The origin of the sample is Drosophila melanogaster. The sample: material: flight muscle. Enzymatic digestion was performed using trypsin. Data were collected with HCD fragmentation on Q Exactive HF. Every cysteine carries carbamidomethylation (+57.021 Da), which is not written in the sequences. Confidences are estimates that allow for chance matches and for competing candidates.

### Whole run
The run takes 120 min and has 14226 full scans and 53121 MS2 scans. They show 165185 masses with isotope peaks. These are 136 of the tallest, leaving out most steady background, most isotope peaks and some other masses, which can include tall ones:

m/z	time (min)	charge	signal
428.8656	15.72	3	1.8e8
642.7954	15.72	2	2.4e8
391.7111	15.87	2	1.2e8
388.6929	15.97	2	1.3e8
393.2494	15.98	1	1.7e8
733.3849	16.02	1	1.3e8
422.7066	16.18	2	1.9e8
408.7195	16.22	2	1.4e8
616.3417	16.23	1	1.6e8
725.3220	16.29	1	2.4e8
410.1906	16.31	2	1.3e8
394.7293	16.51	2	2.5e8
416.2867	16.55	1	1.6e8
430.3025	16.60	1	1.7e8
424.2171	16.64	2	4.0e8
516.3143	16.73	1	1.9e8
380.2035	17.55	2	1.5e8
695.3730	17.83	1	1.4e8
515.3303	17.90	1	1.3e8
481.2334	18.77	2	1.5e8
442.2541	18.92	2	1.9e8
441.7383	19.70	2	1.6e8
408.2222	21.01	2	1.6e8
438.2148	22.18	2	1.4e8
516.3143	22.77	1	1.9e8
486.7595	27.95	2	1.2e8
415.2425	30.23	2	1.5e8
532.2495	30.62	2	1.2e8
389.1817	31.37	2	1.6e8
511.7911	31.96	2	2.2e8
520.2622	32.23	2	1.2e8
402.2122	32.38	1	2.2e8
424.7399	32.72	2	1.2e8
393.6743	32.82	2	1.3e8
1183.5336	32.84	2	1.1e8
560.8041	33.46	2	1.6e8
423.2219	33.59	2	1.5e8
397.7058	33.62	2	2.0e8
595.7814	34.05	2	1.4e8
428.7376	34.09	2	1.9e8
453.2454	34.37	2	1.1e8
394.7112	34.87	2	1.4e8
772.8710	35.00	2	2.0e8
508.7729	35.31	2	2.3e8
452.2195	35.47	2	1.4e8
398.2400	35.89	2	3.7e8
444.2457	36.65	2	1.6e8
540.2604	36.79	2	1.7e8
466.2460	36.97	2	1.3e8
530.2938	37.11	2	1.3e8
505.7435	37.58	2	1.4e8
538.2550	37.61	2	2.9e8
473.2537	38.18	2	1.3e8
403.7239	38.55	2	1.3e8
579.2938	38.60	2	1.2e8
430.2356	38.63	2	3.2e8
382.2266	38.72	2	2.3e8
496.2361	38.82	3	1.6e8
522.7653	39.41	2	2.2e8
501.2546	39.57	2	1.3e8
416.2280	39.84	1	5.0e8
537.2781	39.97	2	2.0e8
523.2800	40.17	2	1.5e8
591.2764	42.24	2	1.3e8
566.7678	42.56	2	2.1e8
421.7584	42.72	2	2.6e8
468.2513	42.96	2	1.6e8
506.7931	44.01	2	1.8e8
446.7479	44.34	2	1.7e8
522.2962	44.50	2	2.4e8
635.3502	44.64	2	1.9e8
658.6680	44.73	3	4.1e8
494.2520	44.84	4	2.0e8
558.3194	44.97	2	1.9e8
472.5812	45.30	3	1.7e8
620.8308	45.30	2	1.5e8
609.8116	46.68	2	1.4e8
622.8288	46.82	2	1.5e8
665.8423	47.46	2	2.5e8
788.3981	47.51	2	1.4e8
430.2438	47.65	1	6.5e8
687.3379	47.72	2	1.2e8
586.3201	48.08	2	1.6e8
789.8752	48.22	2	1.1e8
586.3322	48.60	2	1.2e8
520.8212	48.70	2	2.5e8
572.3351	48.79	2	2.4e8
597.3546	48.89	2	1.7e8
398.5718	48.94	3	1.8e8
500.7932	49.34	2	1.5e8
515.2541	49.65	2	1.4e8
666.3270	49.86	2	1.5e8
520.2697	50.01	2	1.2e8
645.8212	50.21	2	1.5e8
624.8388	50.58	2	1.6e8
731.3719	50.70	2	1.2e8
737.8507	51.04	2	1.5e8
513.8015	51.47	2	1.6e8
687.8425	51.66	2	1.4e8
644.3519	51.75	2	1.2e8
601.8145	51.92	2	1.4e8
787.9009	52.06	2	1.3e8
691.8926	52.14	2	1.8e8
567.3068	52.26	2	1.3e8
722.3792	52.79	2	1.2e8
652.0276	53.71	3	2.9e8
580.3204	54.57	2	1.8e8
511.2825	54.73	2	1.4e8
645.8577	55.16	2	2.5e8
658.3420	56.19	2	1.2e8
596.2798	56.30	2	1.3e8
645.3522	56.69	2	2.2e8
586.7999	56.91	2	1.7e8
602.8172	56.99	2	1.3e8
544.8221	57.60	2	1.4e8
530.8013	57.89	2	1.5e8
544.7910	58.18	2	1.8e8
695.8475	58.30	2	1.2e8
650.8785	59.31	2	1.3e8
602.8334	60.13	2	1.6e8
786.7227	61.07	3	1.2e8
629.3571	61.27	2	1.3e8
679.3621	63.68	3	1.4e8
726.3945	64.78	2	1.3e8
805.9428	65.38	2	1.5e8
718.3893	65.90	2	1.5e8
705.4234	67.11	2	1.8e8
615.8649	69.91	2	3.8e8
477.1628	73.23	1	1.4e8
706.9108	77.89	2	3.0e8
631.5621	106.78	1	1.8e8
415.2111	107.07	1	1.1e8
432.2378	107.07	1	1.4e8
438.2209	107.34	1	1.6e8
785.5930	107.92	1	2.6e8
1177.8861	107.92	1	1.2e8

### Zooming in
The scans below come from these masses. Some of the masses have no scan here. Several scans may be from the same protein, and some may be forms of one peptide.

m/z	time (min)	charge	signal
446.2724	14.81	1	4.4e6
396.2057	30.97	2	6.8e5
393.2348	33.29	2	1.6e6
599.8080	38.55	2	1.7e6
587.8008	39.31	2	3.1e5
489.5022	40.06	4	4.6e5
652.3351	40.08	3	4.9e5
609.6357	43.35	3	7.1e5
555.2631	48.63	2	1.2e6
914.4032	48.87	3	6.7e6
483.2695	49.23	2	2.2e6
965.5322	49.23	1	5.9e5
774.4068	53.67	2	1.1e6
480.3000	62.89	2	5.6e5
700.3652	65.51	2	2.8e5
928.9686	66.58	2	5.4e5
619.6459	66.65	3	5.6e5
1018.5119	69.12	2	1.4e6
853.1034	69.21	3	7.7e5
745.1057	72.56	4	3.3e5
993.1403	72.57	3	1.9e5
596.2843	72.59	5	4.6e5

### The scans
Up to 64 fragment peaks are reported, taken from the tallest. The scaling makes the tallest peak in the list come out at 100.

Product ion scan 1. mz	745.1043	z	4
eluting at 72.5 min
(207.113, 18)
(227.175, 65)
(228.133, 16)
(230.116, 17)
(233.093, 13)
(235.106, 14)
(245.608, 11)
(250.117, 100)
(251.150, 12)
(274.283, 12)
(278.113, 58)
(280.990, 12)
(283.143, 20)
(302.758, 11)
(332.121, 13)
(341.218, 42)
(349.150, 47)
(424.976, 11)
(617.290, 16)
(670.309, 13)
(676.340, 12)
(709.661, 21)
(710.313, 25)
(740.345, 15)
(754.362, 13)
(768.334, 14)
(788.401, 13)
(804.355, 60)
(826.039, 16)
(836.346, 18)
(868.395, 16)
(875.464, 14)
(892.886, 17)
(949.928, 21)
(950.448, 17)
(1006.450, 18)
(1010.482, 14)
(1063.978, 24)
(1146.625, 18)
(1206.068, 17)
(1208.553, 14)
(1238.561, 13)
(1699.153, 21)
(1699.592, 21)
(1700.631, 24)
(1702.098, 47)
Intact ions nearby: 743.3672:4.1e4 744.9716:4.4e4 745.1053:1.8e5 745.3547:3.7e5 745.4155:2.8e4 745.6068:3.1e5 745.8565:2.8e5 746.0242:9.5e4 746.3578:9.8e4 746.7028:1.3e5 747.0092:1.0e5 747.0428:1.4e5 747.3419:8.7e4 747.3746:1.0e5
Fragment assignments:
227.18: b(2)+
341.22: b(3)+
349.15: internal NYA
676.34: y(6)-CH4SO+
709.66: y(17)+++
710.31: y(11)++
740.35: y(6)+
804.36: y(13)-CH4SO++
836.35: y(13)++
892.89: y(14)++
1006.45: y(8)+
1063.98: y(17)++
ID: LINYAEFTQLLHDFHEEHAM(ox)EAFR (0.90)
From: Electrogenic aspartate/glutamate antiporter Aralar, mitochondrial (Aralar, Q9VA73)

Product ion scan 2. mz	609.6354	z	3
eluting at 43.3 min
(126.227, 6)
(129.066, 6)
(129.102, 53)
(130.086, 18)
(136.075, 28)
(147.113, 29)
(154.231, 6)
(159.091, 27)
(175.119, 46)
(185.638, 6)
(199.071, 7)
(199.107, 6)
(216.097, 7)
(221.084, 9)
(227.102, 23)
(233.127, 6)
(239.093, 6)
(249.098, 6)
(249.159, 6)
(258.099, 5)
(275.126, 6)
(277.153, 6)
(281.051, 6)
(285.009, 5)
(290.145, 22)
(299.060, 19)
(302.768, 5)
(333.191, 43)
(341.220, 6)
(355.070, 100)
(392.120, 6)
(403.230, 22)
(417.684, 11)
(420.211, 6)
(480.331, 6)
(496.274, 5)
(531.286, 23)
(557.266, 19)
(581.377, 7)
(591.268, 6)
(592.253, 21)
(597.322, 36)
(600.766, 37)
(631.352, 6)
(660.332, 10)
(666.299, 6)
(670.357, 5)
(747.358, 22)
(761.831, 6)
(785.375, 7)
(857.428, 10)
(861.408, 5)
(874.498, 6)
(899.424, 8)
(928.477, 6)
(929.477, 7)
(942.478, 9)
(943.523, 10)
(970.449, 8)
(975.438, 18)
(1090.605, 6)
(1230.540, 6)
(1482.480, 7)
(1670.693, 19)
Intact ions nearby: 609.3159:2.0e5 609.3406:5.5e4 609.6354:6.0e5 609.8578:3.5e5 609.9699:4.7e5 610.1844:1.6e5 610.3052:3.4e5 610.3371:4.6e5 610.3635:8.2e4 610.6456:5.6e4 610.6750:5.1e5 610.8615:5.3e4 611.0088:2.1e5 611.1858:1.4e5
Fragment assignments:
129.10: y(1)-H2O+
130.09: y(1)-NH3+
136.08: imm(Y)
147.11: y(1)+
420.21: y(4)+
557.27: y(5)+
597.32: b(5)+
670.36: y(6)+
785.38: y(7)+
857.43: b(7)+
899.42: y(8)+
928.48: b(8)+
929.48: b(8)+ iso1
970.45: y(9)+
ID: KPELEPYANDIHDASK (0.99)
From: Chitin-binding type-2 domain-containing protein (CG3426, Q9VT02)

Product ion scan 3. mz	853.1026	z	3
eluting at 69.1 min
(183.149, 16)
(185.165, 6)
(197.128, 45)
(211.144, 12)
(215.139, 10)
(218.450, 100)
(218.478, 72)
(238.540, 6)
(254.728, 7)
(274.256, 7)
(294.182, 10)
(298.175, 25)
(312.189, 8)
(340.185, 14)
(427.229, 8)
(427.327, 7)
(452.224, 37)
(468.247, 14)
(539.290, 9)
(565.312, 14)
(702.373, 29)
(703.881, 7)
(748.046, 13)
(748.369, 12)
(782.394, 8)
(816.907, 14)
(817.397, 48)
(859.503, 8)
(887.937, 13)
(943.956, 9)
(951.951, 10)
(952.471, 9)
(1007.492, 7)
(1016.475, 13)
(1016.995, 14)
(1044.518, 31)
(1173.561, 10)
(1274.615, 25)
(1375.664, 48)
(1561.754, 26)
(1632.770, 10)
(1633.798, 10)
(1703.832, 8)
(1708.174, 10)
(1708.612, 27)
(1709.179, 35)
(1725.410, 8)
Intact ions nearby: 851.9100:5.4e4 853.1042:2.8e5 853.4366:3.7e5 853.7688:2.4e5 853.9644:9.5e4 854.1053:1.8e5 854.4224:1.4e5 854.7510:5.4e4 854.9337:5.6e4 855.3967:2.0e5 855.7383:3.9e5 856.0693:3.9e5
Fragment assignments:
183.15: internal PL-CO
197.13: b(2)-H2O+
211.14: internal PL
215.14: b(2)+
294.18: internal TPL-H2O
298.18: b(3)-H2O+
312.19: internal TPL
340.19: internal PLE
452.22: y(4)+
468.25: internal PLEQ
565.31: y(5)+
702.37: y(6)+
816.91: y(15)++
887.94: y(17)++
951.95: y(18)++
1007.49: y(19)-H2O++
1016.48: y(19)++
1044.52: y(9)+
1173.56: y(10)+
1274.62: y(11)+
1375.66: y(12)+
1561.75: y(14)+
1632.77: y(15)+
1703.83: y(16)+
ID: ITTPLEQAAASVTTENVD(me)HIGGYR (0.25); or ITTPLEQAAASVTTE(me)NVDHIGGYR (0.20)
Too few site-determining ions to place the modification firmly.
From: Electrogenic aspartate/glutamate antiporter Aralar, mitochondrial (Aralar, Q9VA73), if the peptide is right

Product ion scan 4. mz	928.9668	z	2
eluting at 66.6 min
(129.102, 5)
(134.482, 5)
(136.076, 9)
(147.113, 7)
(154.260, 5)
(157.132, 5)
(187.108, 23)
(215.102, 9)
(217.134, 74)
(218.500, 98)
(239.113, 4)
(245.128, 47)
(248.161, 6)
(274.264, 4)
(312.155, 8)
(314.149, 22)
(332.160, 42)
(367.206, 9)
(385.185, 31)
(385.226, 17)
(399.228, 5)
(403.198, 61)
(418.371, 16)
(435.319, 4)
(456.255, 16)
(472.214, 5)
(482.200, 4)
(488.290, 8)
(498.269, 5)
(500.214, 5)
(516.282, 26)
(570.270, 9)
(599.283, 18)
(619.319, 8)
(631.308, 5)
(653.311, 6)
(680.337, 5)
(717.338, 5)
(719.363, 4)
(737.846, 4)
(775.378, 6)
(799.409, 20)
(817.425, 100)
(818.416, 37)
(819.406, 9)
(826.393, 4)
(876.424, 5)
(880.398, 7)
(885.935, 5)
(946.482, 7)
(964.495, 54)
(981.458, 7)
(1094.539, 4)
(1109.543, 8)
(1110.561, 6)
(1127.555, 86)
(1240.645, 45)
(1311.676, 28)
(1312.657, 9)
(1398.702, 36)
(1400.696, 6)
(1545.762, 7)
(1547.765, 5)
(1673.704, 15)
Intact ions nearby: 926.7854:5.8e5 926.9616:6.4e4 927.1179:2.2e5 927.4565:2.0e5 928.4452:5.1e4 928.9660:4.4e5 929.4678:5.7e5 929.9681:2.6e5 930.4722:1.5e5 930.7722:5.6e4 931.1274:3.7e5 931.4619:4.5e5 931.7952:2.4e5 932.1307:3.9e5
Fragment assignments:
129.10: y(1)-H2O+
136.08: imm(Y)
147.11: y(1)+
187.11: a(2)+
215.10: b(2)+
217.13: internal PF-CO
239.11: internal HT
245.13: internal PF
248.16: y(2)+
312.16: b(3)+
314.15: internal PFS-H2O
332.16: internal PFS
367.21: y(3)-H2O+
385.23: y(3)+
403.20: internal PFSA
456.26: y(4)+
516.28: internal PFSAI
570.27: internal PTYAH
599.28: b(6)-H2O+
619.32: y(5)+
799.41: y(7)-H2O+
817.43: y(7)+
946.48: y(8)-H2O+
964.50: y(8)+
1109.54: y(9)-H2O+
1127.56: y(9)+
1240.65: y(10)+
1311.68: y(11)+
1398.70: y(12)+
1545.76: y(13)+
ID: DVPFSAIYFPTYAHTK (0.99)
From: Electrogenic aspartate/glutamate antiporter Aralar, mitochondrial (Aralar, Q9VA73)

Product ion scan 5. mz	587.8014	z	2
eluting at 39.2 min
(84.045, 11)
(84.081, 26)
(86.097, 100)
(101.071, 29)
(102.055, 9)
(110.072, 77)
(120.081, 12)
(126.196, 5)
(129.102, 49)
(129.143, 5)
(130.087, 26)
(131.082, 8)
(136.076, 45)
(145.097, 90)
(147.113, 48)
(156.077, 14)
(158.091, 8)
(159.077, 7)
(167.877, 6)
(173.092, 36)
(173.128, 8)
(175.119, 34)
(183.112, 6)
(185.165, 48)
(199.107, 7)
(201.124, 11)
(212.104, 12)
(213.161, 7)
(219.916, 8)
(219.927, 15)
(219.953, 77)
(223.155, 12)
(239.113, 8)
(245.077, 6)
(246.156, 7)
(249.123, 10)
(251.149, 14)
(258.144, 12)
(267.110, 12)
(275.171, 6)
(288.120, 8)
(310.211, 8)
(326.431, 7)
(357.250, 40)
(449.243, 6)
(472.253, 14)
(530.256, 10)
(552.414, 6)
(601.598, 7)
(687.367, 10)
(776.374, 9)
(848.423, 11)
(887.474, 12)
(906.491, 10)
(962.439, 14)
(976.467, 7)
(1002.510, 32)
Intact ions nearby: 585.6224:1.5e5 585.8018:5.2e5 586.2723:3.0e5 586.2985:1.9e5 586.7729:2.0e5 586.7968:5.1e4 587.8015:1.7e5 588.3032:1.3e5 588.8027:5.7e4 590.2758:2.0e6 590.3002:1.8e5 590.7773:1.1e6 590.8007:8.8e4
Fragment assignments:
84.05: imm(E-H2O)
84.08: imm(K-NH3)
86.10: imm(L/I)
102.06: imm(E)
129.10: y(1)-H2O+
130.09: y(1)-NH3+
145.10: a(2)+
147.11: y(1)+
173.09: b(2)+
288.12: b(3)+
357.25: y(3)+
687.37: y(6)+
887.47: y(8)+
1002.51: y(9)+
ID: TADSLNSEPLK (0.99)
From: Guanine nucleotide exchange factor MSS4 homolog (strat, Q9VLP3)

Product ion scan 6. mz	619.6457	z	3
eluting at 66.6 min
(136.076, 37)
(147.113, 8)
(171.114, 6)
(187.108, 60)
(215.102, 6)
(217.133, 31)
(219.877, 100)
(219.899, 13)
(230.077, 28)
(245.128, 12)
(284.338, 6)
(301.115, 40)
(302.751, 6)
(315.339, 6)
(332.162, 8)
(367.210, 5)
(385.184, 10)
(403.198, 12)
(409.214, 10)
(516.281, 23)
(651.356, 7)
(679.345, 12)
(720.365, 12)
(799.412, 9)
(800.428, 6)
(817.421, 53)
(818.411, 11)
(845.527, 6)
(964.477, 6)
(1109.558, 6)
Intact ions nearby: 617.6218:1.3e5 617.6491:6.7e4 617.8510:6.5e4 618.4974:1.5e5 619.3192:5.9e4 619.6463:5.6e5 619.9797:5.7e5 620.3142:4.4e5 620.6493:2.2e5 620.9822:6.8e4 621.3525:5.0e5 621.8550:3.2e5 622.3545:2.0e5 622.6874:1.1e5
The same neutral mass as scan 4, in a different charge state and at about the same time. The peaks in common include that scan's b(2)+, y(1)+, y(7)+ and y(8)+.
Fragment assignments:
136.08: imm(Y)
147.11: y(1)+
187.11: a(2)+
215.10: b(2)+
332.16: internal PFS
367.21: y(3)-H2O+
403.20: internal PFSA
409.21: y(7)++
516.28: internal PFSAI
679.35: internal PFSAIY
720.37: y(6)+
799.41: y(7)-H2O+
817.42: y(7)+
964.48: y(8)+
ID: DVPFSAIYFPTYAHTK (0.90)
From: Electrogenic aspartate/glutamate antiporter Aralar, mitochondrial (Aralar, Q9VA73)

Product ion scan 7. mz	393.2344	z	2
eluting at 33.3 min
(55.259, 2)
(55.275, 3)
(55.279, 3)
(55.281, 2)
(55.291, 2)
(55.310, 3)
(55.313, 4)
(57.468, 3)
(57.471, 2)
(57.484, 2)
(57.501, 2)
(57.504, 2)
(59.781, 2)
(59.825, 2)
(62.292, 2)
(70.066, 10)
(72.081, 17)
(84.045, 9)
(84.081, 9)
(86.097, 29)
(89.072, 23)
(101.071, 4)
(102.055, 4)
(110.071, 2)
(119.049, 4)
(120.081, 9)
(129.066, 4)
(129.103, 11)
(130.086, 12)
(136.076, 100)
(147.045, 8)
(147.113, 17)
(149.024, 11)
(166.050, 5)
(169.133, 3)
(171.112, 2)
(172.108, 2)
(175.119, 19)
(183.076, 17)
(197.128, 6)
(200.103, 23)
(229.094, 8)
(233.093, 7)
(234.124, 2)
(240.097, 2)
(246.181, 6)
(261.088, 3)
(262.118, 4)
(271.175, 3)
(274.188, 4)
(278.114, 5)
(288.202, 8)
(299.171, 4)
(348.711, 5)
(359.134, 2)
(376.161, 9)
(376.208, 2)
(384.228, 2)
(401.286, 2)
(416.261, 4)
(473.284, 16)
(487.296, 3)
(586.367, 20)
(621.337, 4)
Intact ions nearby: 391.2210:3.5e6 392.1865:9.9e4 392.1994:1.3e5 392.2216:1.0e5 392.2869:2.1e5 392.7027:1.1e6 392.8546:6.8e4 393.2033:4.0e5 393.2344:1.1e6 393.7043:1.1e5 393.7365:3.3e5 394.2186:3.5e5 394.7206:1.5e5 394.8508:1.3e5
Fragment assignments:
84.05: imm(Q-NH3)
86.10: imm(L/I)
101.07: imm(Q)
172.11: a(2)+
175.12: y(1)+
183.08: b(2)-NH3+
200.10: b(2)+
271.18: y(2)-NH3+
288.20: y(2)+
299.17: internal QLG
384.23: prec-H2O++
416.26: y(3)+
473.28: y(4)+
586.37: y(5)+
ID: AQLGQIR (0.99)
From: Probable aminoacyl tRNA synthase complex-interacting multifunctional protein 2 (AIMP2, Q9VUR3)

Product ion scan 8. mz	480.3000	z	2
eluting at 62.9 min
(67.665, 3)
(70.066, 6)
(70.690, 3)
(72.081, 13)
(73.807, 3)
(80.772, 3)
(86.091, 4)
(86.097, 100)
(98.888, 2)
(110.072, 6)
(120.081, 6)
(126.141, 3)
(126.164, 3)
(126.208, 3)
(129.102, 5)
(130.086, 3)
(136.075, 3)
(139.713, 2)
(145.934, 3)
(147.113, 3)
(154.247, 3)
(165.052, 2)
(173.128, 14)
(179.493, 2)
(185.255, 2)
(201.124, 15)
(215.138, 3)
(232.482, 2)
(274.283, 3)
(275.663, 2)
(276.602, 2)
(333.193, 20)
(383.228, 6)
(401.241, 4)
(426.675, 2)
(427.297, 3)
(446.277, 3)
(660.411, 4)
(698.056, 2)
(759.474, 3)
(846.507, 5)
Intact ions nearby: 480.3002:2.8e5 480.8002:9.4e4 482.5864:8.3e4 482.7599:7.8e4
Fragment assignments:
72.08: imm(V)
86.10: imm(L/I)
129.10: y(1)-H2O+
130.09: y(1)-NH3+
147.11: y(1)+
173.13: a(2)+
201.12: b(2)+
215.14: internal TL
333.19: y(2)+
383.23: b(4)-H2O+
401.24: b(4)+
446.28: y(3)+
660.41: y(5)+
759.47: y(6)+
846.51: y(7)+
ID: ISVTLIWK (0.99)
From: Probable aminoacyl tRNA synthase complex-interacting multifunctional protein 2 (AIMP2, Q9VUR3)

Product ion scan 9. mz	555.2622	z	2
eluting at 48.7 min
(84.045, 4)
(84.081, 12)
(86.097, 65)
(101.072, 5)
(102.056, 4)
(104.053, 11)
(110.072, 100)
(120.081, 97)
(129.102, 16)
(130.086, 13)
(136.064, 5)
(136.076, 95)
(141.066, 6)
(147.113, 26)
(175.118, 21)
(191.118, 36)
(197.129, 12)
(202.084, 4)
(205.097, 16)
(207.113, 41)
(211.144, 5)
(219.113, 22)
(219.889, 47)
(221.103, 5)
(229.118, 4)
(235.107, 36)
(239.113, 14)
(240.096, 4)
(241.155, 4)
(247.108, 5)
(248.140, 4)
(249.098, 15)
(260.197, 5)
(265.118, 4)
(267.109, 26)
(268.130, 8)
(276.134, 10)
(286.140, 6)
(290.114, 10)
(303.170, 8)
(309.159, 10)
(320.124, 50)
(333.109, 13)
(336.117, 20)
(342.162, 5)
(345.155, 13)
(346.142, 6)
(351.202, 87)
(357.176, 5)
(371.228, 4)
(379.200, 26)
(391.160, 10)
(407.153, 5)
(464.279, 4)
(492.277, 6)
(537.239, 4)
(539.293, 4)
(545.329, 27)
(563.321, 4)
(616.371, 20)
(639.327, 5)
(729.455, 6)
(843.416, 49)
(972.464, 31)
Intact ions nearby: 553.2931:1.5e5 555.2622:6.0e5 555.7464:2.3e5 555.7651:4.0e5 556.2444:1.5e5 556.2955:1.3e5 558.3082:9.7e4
Fragment assignments:
84.05: imm(E-H2O)
86.10: imm(L/I)
102.06: imm(E)
104.05: imm(M)
110.07: imm(H)
120.08: imm(F)
136.08: imm(Y)
175.12: y(1)+
205.10: internal GF
239.11: a(2)+
249.10: b(2)-H2O+
267.11: b(2)+
639.33: y(5)+
843.42: y(7)+
972.46: y(8)+
ID: HEGFMGLYR (0.95)
From: Electrogenic aspartate/glutamate antiporter Aralar, mitochondrial (Aralar, Q9VA73)

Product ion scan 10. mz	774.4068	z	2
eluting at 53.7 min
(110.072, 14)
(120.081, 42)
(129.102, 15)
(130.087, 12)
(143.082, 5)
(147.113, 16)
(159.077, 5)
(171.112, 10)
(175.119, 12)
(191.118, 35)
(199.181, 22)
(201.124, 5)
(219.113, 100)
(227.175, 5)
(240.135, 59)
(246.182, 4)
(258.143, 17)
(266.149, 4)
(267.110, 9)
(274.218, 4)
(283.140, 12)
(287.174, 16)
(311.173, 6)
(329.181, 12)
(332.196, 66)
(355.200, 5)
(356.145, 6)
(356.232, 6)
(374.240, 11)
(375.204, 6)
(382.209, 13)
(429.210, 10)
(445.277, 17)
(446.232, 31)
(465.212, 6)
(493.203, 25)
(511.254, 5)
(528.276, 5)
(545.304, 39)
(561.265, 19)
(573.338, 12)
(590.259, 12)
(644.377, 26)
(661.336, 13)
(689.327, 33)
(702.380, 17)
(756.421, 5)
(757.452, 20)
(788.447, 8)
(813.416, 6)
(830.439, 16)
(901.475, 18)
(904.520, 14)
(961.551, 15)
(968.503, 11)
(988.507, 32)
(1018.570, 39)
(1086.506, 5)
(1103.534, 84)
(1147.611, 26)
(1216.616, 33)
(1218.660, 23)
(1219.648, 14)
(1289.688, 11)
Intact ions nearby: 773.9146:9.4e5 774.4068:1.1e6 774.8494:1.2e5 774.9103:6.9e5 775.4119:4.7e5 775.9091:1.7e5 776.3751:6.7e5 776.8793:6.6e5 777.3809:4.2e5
Fragment assignments:
120.08: imm(F)
129.10: y(1)-H2O+
130.09: y(1)-NH3+
147.11: y(1)+
191.12: a(2)+
199.18: internal LI-CO
219.11: b(2)+
227.18: internal LI
246.18: y(2)+
332.20: b(3)+
356.23: y(3)-H2O+
374.24: y(3)+
445.28: b(4)+
573.34: y(5)+
702.38: y(6)+
813.42: y(7)-NH3+
830.44: y(7)+
901.48: y(8)+
988.51: y(9)+
1086.51: b(10)-NH3+
1103.53: b(10)+
1216.62: y(11)+
ID: FALIDSAQEQAQVK (0.99)
From: Large ribosomal subunit protein mL53 (Q95S87)
Likely interfering peptide: GTVAAEGGFLVVNGQK (2+, m/z 773.92): b(2)+ 159.08, b(3)+ 258.14, b(4)+ 329.18, y(5)+ 545.30, y(6)+ 644.38, y(7)+ 757.45, y(8)+ 904.52, y(9)+ 961.55, y(10)+ 1018.57, y(11)+ 1147.61, y(13)+ 1289.69

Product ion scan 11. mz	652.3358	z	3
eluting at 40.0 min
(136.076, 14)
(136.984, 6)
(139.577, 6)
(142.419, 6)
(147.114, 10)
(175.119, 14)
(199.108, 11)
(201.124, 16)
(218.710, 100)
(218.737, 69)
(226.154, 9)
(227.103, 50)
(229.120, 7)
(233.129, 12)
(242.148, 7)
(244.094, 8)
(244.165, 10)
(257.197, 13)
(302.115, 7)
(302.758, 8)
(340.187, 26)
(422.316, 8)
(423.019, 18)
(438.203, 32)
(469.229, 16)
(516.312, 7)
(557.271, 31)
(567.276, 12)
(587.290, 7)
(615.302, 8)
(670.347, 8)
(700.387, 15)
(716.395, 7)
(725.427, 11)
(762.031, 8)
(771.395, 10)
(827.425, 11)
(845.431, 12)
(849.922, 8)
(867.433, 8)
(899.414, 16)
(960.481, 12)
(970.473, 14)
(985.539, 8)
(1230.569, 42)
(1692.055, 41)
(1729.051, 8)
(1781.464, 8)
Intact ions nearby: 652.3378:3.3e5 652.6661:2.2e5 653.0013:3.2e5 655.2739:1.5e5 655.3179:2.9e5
Relative to scan 2, this peptide measures about 128.10 Da heavier. The peaks in common include that scan's y(1)+, y(5)+, y(6)+ and y(8)+. Shifted by that mass: that scan's b(5)+ to 725.43 (b(6)+ here), b(7)+ to 985.54 (b(8)+ here).
Fragment assignments:
136.08: imm(Y)
147.11: y(1)+
242.15: b(4)++
257.20: b(2)+
340.19: internal PEL
469.23: internal PELE
557.27: y(5)+
567.28: y(10)++
670.35: y(6)+
725.43: b(6)+
899.41: y(8)+
970.47: y(9)+
985.54: b(8)+
1230.57: y(11)+
ID: KKPELEPYANDIHDASK (0.99)
From: Chitin-binding type-2 domain-containing protein (CG3426, Q9VT02)

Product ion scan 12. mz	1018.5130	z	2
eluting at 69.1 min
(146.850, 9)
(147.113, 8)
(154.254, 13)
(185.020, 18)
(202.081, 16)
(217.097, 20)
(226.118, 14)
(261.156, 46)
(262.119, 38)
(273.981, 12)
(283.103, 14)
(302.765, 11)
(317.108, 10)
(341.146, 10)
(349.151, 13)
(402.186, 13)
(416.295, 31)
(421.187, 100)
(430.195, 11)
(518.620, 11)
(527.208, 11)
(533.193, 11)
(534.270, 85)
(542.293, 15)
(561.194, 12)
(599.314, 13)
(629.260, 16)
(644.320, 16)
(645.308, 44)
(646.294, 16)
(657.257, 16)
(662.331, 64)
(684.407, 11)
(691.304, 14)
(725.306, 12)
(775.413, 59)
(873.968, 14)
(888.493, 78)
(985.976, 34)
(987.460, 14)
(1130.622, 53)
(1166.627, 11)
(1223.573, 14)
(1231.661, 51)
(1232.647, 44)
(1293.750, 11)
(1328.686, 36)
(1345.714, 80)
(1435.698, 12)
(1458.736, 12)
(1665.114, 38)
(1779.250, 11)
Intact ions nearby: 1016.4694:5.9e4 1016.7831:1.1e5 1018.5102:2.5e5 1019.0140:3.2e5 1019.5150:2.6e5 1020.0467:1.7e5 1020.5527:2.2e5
Fragment assignments:
147.11: y(1)+
202.08: internal NS
261.16: y(2)+
262.12: b(2)+
317.11: internal NSD
349.15: b(3)+
421.19: y(3)+
430.20: internal SDNL
534.27: y(4)+
561.19: b(5)-NH3+
645.31: y(5)-NH3+
662.33: y(5)+
691.30: b(6)+
775.41: y(6)+
888.49: y(7)+
1130.62: y(9)+
1231.66: y(10)+
1328.69: y(11)-NH3+
1345.71: y(11)+
ID: FNSDNLNTLELLQLCNK (0.99)
From: Large ribosomal subunit protein mL53 (Q95S87)

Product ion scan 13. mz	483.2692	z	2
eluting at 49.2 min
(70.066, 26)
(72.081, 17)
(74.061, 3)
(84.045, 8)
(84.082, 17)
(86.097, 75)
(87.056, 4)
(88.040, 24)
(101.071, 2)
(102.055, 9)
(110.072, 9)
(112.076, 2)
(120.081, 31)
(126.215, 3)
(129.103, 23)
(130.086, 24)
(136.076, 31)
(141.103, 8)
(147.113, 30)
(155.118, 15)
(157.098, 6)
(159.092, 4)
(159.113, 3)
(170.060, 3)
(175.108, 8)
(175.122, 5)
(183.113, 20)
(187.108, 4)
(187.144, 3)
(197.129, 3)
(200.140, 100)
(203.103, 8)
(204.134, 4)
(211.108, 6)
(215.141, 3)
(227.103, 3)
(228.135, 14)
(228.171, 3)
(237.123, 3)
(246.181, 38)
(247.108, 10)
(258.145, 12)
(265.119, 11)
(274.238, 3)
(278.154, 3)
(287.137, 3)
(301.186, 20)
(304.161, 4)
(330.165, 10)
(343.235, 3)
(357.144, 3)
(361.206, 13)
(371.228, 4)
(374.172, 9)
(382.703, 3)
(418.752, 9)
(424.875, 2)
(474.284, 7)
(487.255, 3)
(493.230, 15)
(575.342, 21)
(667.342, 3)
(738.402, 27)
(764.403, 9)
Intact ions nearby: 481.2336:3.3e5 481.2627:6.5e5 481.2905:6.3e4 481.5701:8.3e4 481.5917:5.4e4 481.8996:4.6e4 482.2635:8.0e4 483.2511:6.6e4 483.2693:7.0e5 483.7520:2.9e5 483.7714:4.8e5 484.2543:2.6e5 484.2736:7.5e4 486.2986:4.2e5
Fragment assignments:
72.08: imm(V)
74.06: imm(T)
84.08: imm(K-NH3)
86.10: imm(L/I)
87.06: a(1)+
88.04: imm(D)
129.10: y(1)-H2O+
130.09: y(1)-NH3+
136.08: imm(Y)
147.11: y(1)+
200.14: a(2)+
211.11: b(2)-NH3+
228.14: b(2)+
228.17: y(2)-H2O+
237.12: internal YT-CO
246.18: y(2)+
247.11: internal YT-H2O
265.12: internal YT
330.17: internal TID
361.21: y(3)+
374.17: b(3)-NH3+
474.28: y(4)+
493.23: internal YTID
575.34: y(5)+
738.40: y(6)+
ID: NLYTIDVK (0.99)
From: Probable aminoacyl tRNA synthase complex-interacting multifunctional protein 2 (AIMP2, Q9VUR3)

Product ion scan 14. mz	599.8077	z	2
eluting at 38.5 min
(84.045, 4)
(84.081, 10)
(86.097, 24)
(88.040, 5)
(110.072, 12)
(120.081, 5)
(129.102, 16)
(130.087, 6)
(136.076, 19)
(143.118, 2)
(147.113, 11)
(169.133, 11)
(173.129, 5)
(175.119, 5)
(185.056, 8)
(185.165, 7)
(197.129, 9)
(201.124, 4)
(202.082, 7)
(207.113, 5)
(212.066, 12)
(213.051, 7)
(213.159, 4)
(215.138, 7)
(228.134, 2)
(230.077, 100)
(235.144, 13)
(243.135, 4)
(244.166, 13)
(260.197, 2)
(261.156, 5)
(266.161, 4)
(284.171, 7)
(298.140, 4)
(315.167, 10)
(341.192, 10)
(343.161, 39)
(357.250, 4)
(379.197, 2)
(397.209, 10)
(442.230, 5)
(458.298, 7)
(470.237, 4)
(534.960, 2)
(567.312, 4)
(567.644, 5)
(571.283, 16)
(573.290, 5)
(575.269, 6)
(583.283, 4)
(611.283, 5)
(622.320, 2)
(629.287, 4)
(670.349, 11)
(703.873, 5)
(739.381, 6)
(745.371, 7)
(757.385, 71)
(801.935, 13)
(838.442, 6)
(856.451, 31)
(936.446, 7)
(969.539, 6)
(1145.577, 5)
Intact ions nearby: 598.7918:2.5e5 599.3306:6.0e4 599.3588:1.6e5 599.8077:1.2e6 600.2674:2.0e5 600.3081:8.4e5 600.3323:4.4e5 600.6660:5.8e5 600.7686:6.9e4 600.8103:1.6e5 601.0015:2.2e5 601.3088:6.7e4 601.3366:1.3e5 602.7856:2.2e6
Fragment assignments:
84.05: imm(E-H2O)
84.08: imm(K-NH3)
86.10: imm(L/I)
88.04: a(1)+
110.07: imm(H)
129.10: y(1)-H2O+
130.09: y(1)-NH3+
147.11: y(1)+
173.13: internal VT-CO
185.17: internal LV-CO
201.12: internal VT
202.08: a(2)+
212.07: b(2)-H2O+
213.05: b(2)-NH3+
213.16: internal LV
228.13: internal NL
230.08: b(2)+
266.16: y(2)-H2O+
284.17: y(2)+
315.17: a(3)+
341.19: y(3)+
343.16: b(3)+
379.20: y(7)++
442.23: b(4)+
470.24: y(4)+
571.28: y(5)+
670.35: y(6)+
739.38: y(7)-H2O+
757.39: y(7)+
838.44: y(8)-H2O+
856.45: y(8)+
969.54: y(9)+
ID: DNLVSVTEGHK (0.99)
From: Electrogenic aspartate/glutamate antiporter Aralar, mitochondrial (Aralar, Q9VA73)

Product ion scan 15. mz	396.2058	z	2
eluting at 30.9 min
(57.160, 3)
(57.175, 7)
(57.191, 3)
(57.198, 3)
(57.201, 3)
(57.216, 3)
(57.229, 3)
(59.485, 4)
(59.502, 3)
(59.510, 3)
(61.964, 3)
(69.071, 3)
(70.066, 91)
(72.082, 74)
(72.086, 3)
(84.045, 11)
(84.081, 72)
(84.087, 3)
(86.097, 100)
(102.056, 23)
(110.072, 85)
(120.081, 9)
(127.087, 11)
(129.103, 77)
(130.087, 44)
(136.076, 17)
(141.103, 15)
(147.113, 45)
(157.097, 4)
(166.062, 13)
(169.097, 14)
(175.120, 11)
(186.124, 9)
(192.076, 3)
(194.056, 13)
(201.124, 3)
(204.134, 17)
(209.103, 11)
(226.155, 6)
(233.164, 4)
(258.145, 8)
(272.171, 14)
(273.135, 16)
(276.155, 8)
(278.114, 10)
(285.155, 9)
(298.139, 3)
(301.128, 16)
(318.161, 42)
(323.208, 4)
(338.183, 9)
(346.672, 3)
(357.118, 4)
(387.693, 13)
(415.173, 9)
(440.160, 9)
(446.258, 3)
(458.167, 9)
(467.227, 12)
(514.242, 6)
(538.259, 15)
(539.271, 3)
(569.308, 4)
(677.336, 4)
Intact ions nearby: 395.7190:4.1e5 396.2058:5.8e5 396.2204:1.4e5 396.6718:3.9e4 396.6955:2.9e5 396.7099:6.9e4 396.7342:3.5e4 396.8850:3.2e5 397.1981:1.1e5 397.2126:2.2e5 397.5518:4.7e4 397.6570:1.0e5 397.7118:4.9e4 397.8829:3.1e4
Fragment assignments:
70.07: imm(P)
72.08: imm(V)
84.05: imm(E-H2O)
102.06: imm(E)
129.10: a(2)+
136.08: imm(Y)
157.10: b(2)+
175.12: y(1)+
226.16: a(3)+
298.14: internal PAE
318.16: y(5)++
338.18: y(2)+
346.67: y(6)++
387.69: prec-NH3++
467.23: y(3)+
538.26: y(4)+
ID: VGPAEYR (0.98)
From: Probable aminoacyl tRNA synthase complex-interacting multifunctional protein 2 (AIMP2, Q9VUR3)

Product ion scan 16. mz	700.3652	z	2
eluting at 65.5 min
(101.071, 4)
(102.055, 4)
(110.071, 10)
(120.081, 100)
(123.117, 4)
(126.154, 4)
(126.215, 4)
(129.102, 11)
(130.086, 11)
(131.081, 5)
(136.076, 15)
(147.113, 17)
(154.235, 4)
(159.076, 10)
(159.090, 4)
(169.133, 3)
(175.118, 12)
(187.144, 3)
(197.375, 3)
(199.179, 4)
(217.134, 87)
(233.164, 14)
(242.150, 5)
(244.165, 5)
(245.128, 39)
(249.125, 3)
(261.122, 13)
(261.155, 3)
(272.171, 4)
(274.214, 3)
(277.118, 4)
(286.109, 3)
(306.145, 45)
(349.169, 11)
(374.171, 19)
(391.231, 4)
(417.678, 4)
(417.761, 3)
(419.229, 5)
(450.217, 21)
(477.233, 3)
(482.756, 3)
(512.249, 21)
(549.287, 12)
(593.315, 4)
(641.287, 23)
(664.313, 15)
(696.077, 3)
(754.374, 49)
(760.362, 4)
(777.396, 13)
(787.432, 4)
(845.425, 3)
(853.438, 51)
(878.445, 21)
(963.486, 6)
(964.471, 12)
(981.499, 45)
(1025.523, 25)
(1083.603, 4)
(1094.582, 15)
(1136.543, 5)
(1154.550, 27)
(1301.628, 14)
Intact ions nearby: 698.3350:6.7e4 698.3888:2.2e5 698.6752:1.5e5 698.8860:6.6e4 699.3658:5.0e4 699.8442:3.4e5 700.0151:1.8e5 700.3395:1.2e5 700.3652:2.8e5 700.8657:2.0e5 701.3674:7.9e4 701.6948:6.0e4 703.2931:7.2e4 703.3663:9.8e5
Fragment assignments:
101.07: imm(Q)
102.06: imm(E)
120.08: imm(F)
131.08: a(2)+
136.08: imm(Y)
159.08: b(2)+
175.12: y(1)+
242.15: internal IQ
306.15: b(3)+
391.23: a(4)+
419.23: b(4)+
512.25: y(4)+
641.29: y(5)+
754.37: y(6)+
853.44: y(7)+
963.49: y(8)-H2O+
964.47: y(8)-NH3+
981.50: y(8)+
1094.58: y(9)+
ID: SAFIQVLESSYR (0.99)
From: Electrogenic aspartate/glutamate antiporter Aralar, mitochondrial (Aralar, Q9VA73)

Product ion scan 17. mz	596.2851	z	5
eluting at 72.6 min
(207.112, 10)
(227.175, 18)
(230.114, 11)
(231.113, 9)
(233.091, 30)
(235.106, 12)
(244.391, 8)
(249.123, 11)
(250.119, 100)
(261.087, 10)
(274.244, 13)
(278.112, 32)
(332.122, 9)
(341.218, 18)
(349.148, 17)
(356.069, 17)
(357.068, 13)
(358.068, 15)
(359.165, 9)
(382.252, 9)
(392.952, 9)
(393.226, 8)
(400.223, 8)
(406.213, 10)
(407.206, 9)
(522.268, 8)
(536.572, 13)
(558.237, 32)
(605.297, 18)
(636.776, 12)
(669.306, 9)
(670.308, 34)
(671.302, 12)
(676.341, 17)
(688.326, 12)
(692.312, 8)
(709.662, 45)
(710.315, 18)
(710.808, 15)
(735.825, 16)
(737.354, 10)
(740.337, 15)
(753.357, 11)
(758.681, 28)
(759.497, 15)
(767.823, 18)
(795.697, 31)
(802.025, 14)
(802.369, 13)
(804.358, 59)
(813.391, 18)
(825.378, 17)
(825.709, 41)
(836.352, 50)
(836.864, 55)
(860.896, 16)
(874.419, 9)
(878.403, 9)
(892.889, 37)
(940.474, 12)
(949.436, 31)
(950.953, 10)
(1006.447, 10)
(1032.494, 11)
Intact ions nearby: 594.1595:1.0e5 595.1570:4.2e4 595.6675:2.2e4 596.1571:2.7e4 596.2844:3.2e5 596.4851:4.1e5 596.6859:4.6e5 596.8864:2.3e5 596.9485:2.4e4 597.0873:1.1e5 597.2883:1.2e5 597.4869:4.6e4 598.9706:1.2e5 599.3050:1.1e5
Same neutral mass as scan 1, in a different charge state and at about the same time. Recurring here: that scan's b(2)+, b(3)+, y(6)+, y(8)+, y(11)++, y(13)++, y(14)++ and y(17)+++.
Fragment assignments:
227.18: b(2)+
341.22: b(3)+
349.15: internal NYA
393.23: y(3)+
522.27: y(4)+
636.78: y(10)++
669.31: y(5)+
676.34: y(6)-CH4SO+
709.66: y(17)+++
710.32: y(11)++
735.83: y(12)-CH4SO++
740.34: y(6)+
758.68: y(18)+++
767.82: y(12)++
804.36: y(13)-CH4SO++
825.38: y(20)+++
825.71: y(20)+++ iso1
836.35: y(13)++
860.90: y(14)-CH4SO++
892.89: y(14)++
949.44: y(15)++
1006.45: y(8)+
ID: LINYAEFTQLLHDFHEEHAM(ox)EAFR (0.99)
From: Electrogenic aspartate/glutamate antiporter Aralar, mitochondrial (Aralar, Q9VA73)

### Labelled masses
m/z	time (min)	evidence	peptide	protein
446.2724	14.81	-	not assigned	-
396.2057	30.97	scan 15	VGPAEYR	AIMP2
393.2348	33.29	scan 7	AQLGQIR	AIMP2
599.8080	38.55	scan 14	DNLVSVTEGHK	Aralar
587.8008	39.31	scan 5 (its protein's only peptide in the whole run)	TADSLNSEPLK	strat (rests on one peptide)
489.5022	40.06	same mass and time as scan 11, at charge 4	KKPELEPYANDIHDASK	Chitin-binding type-2 domain-containing protein (Q9VT02)
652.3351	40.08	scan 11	KKPELEPYANDIHDASK	Chitin-binding type-2 domain-containing protein (Q9VT02)
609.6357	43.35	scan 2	KPELEPYANDIHDASK	Chitin-binding type-2 domain-containing protein (Q9VT02)
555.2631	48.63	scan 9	HEGFMGLYR	Aralar
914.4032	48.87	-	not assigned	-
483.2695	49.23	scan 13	NLYTIDVK	AIMP2
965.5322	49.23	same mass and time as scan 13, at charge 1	NLYTIDVK	AIMP2
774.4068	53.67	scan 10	FALIDSAQEQAQVK	Large ribosomal subunit protein mL53 (Q95S87)
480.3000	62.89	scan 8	ISVTLIWK	AIMP2
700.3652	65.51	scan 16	SAFIQVLESSYR	Aralar
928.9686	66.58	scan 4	DVPFSAIYFPTYAHTK	Aralar
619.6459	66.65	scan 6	DVPFSAIYFPTYAHTK	Aralar
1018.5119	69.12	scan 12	FNSDNLNTLELLQLCNK	Large ribosomal subunit protein mL53 (Q95S87)
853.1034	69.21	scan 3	ITTPLEQAAASVTTENVD(me)HIGGYR (only a guess)	Aralar, if the peptide is right
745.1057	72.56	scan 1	LINYAEFTQLLHDFHEEHAM(ox)EAFR	Aralar
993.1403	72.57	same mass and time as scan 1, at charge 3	LINYAEFTQLLHDFHEEHAM(ox)EAFR	Aralar
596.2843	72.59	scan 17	LINYAEFTQLLHDFHEEHAM(ox)EAFR	Aralar

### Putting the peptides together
- Scans 1, 4, 6, 9, 14, 16 and 17: 5 peptides of Electrogenic aspartate/glutamate antiporter Aralar, mitochondrial (Aralar, Q9VA73). These scans cover residues 163-186, 219-229, 334-345, 397-405 and 506-521 of its 695 residues. Scan 3 may belong here too.
- Scans 2 and 11: 2 peptides of Chitin-binding type-2 domain-containing protein (CG3426, Q9VT02). These scans cover residues 152-168 of its 173 residues.
- Scans 7, 8, 13 and 15: 4 peptides of Probable aminoacyl tRNA synthase complex-interacting multifunctional protein 2 (AIMP2, Q9VUR3). These scans cover residues 104-110, 161-168, 201-208 and 238-244 of its 334 residues.
- Scans 10 and 12: 2 peptides of Large ribosomal subunit protein mL53 (Q95S87). These scans cover residues 84-97 and 101-117 of its 155 residues.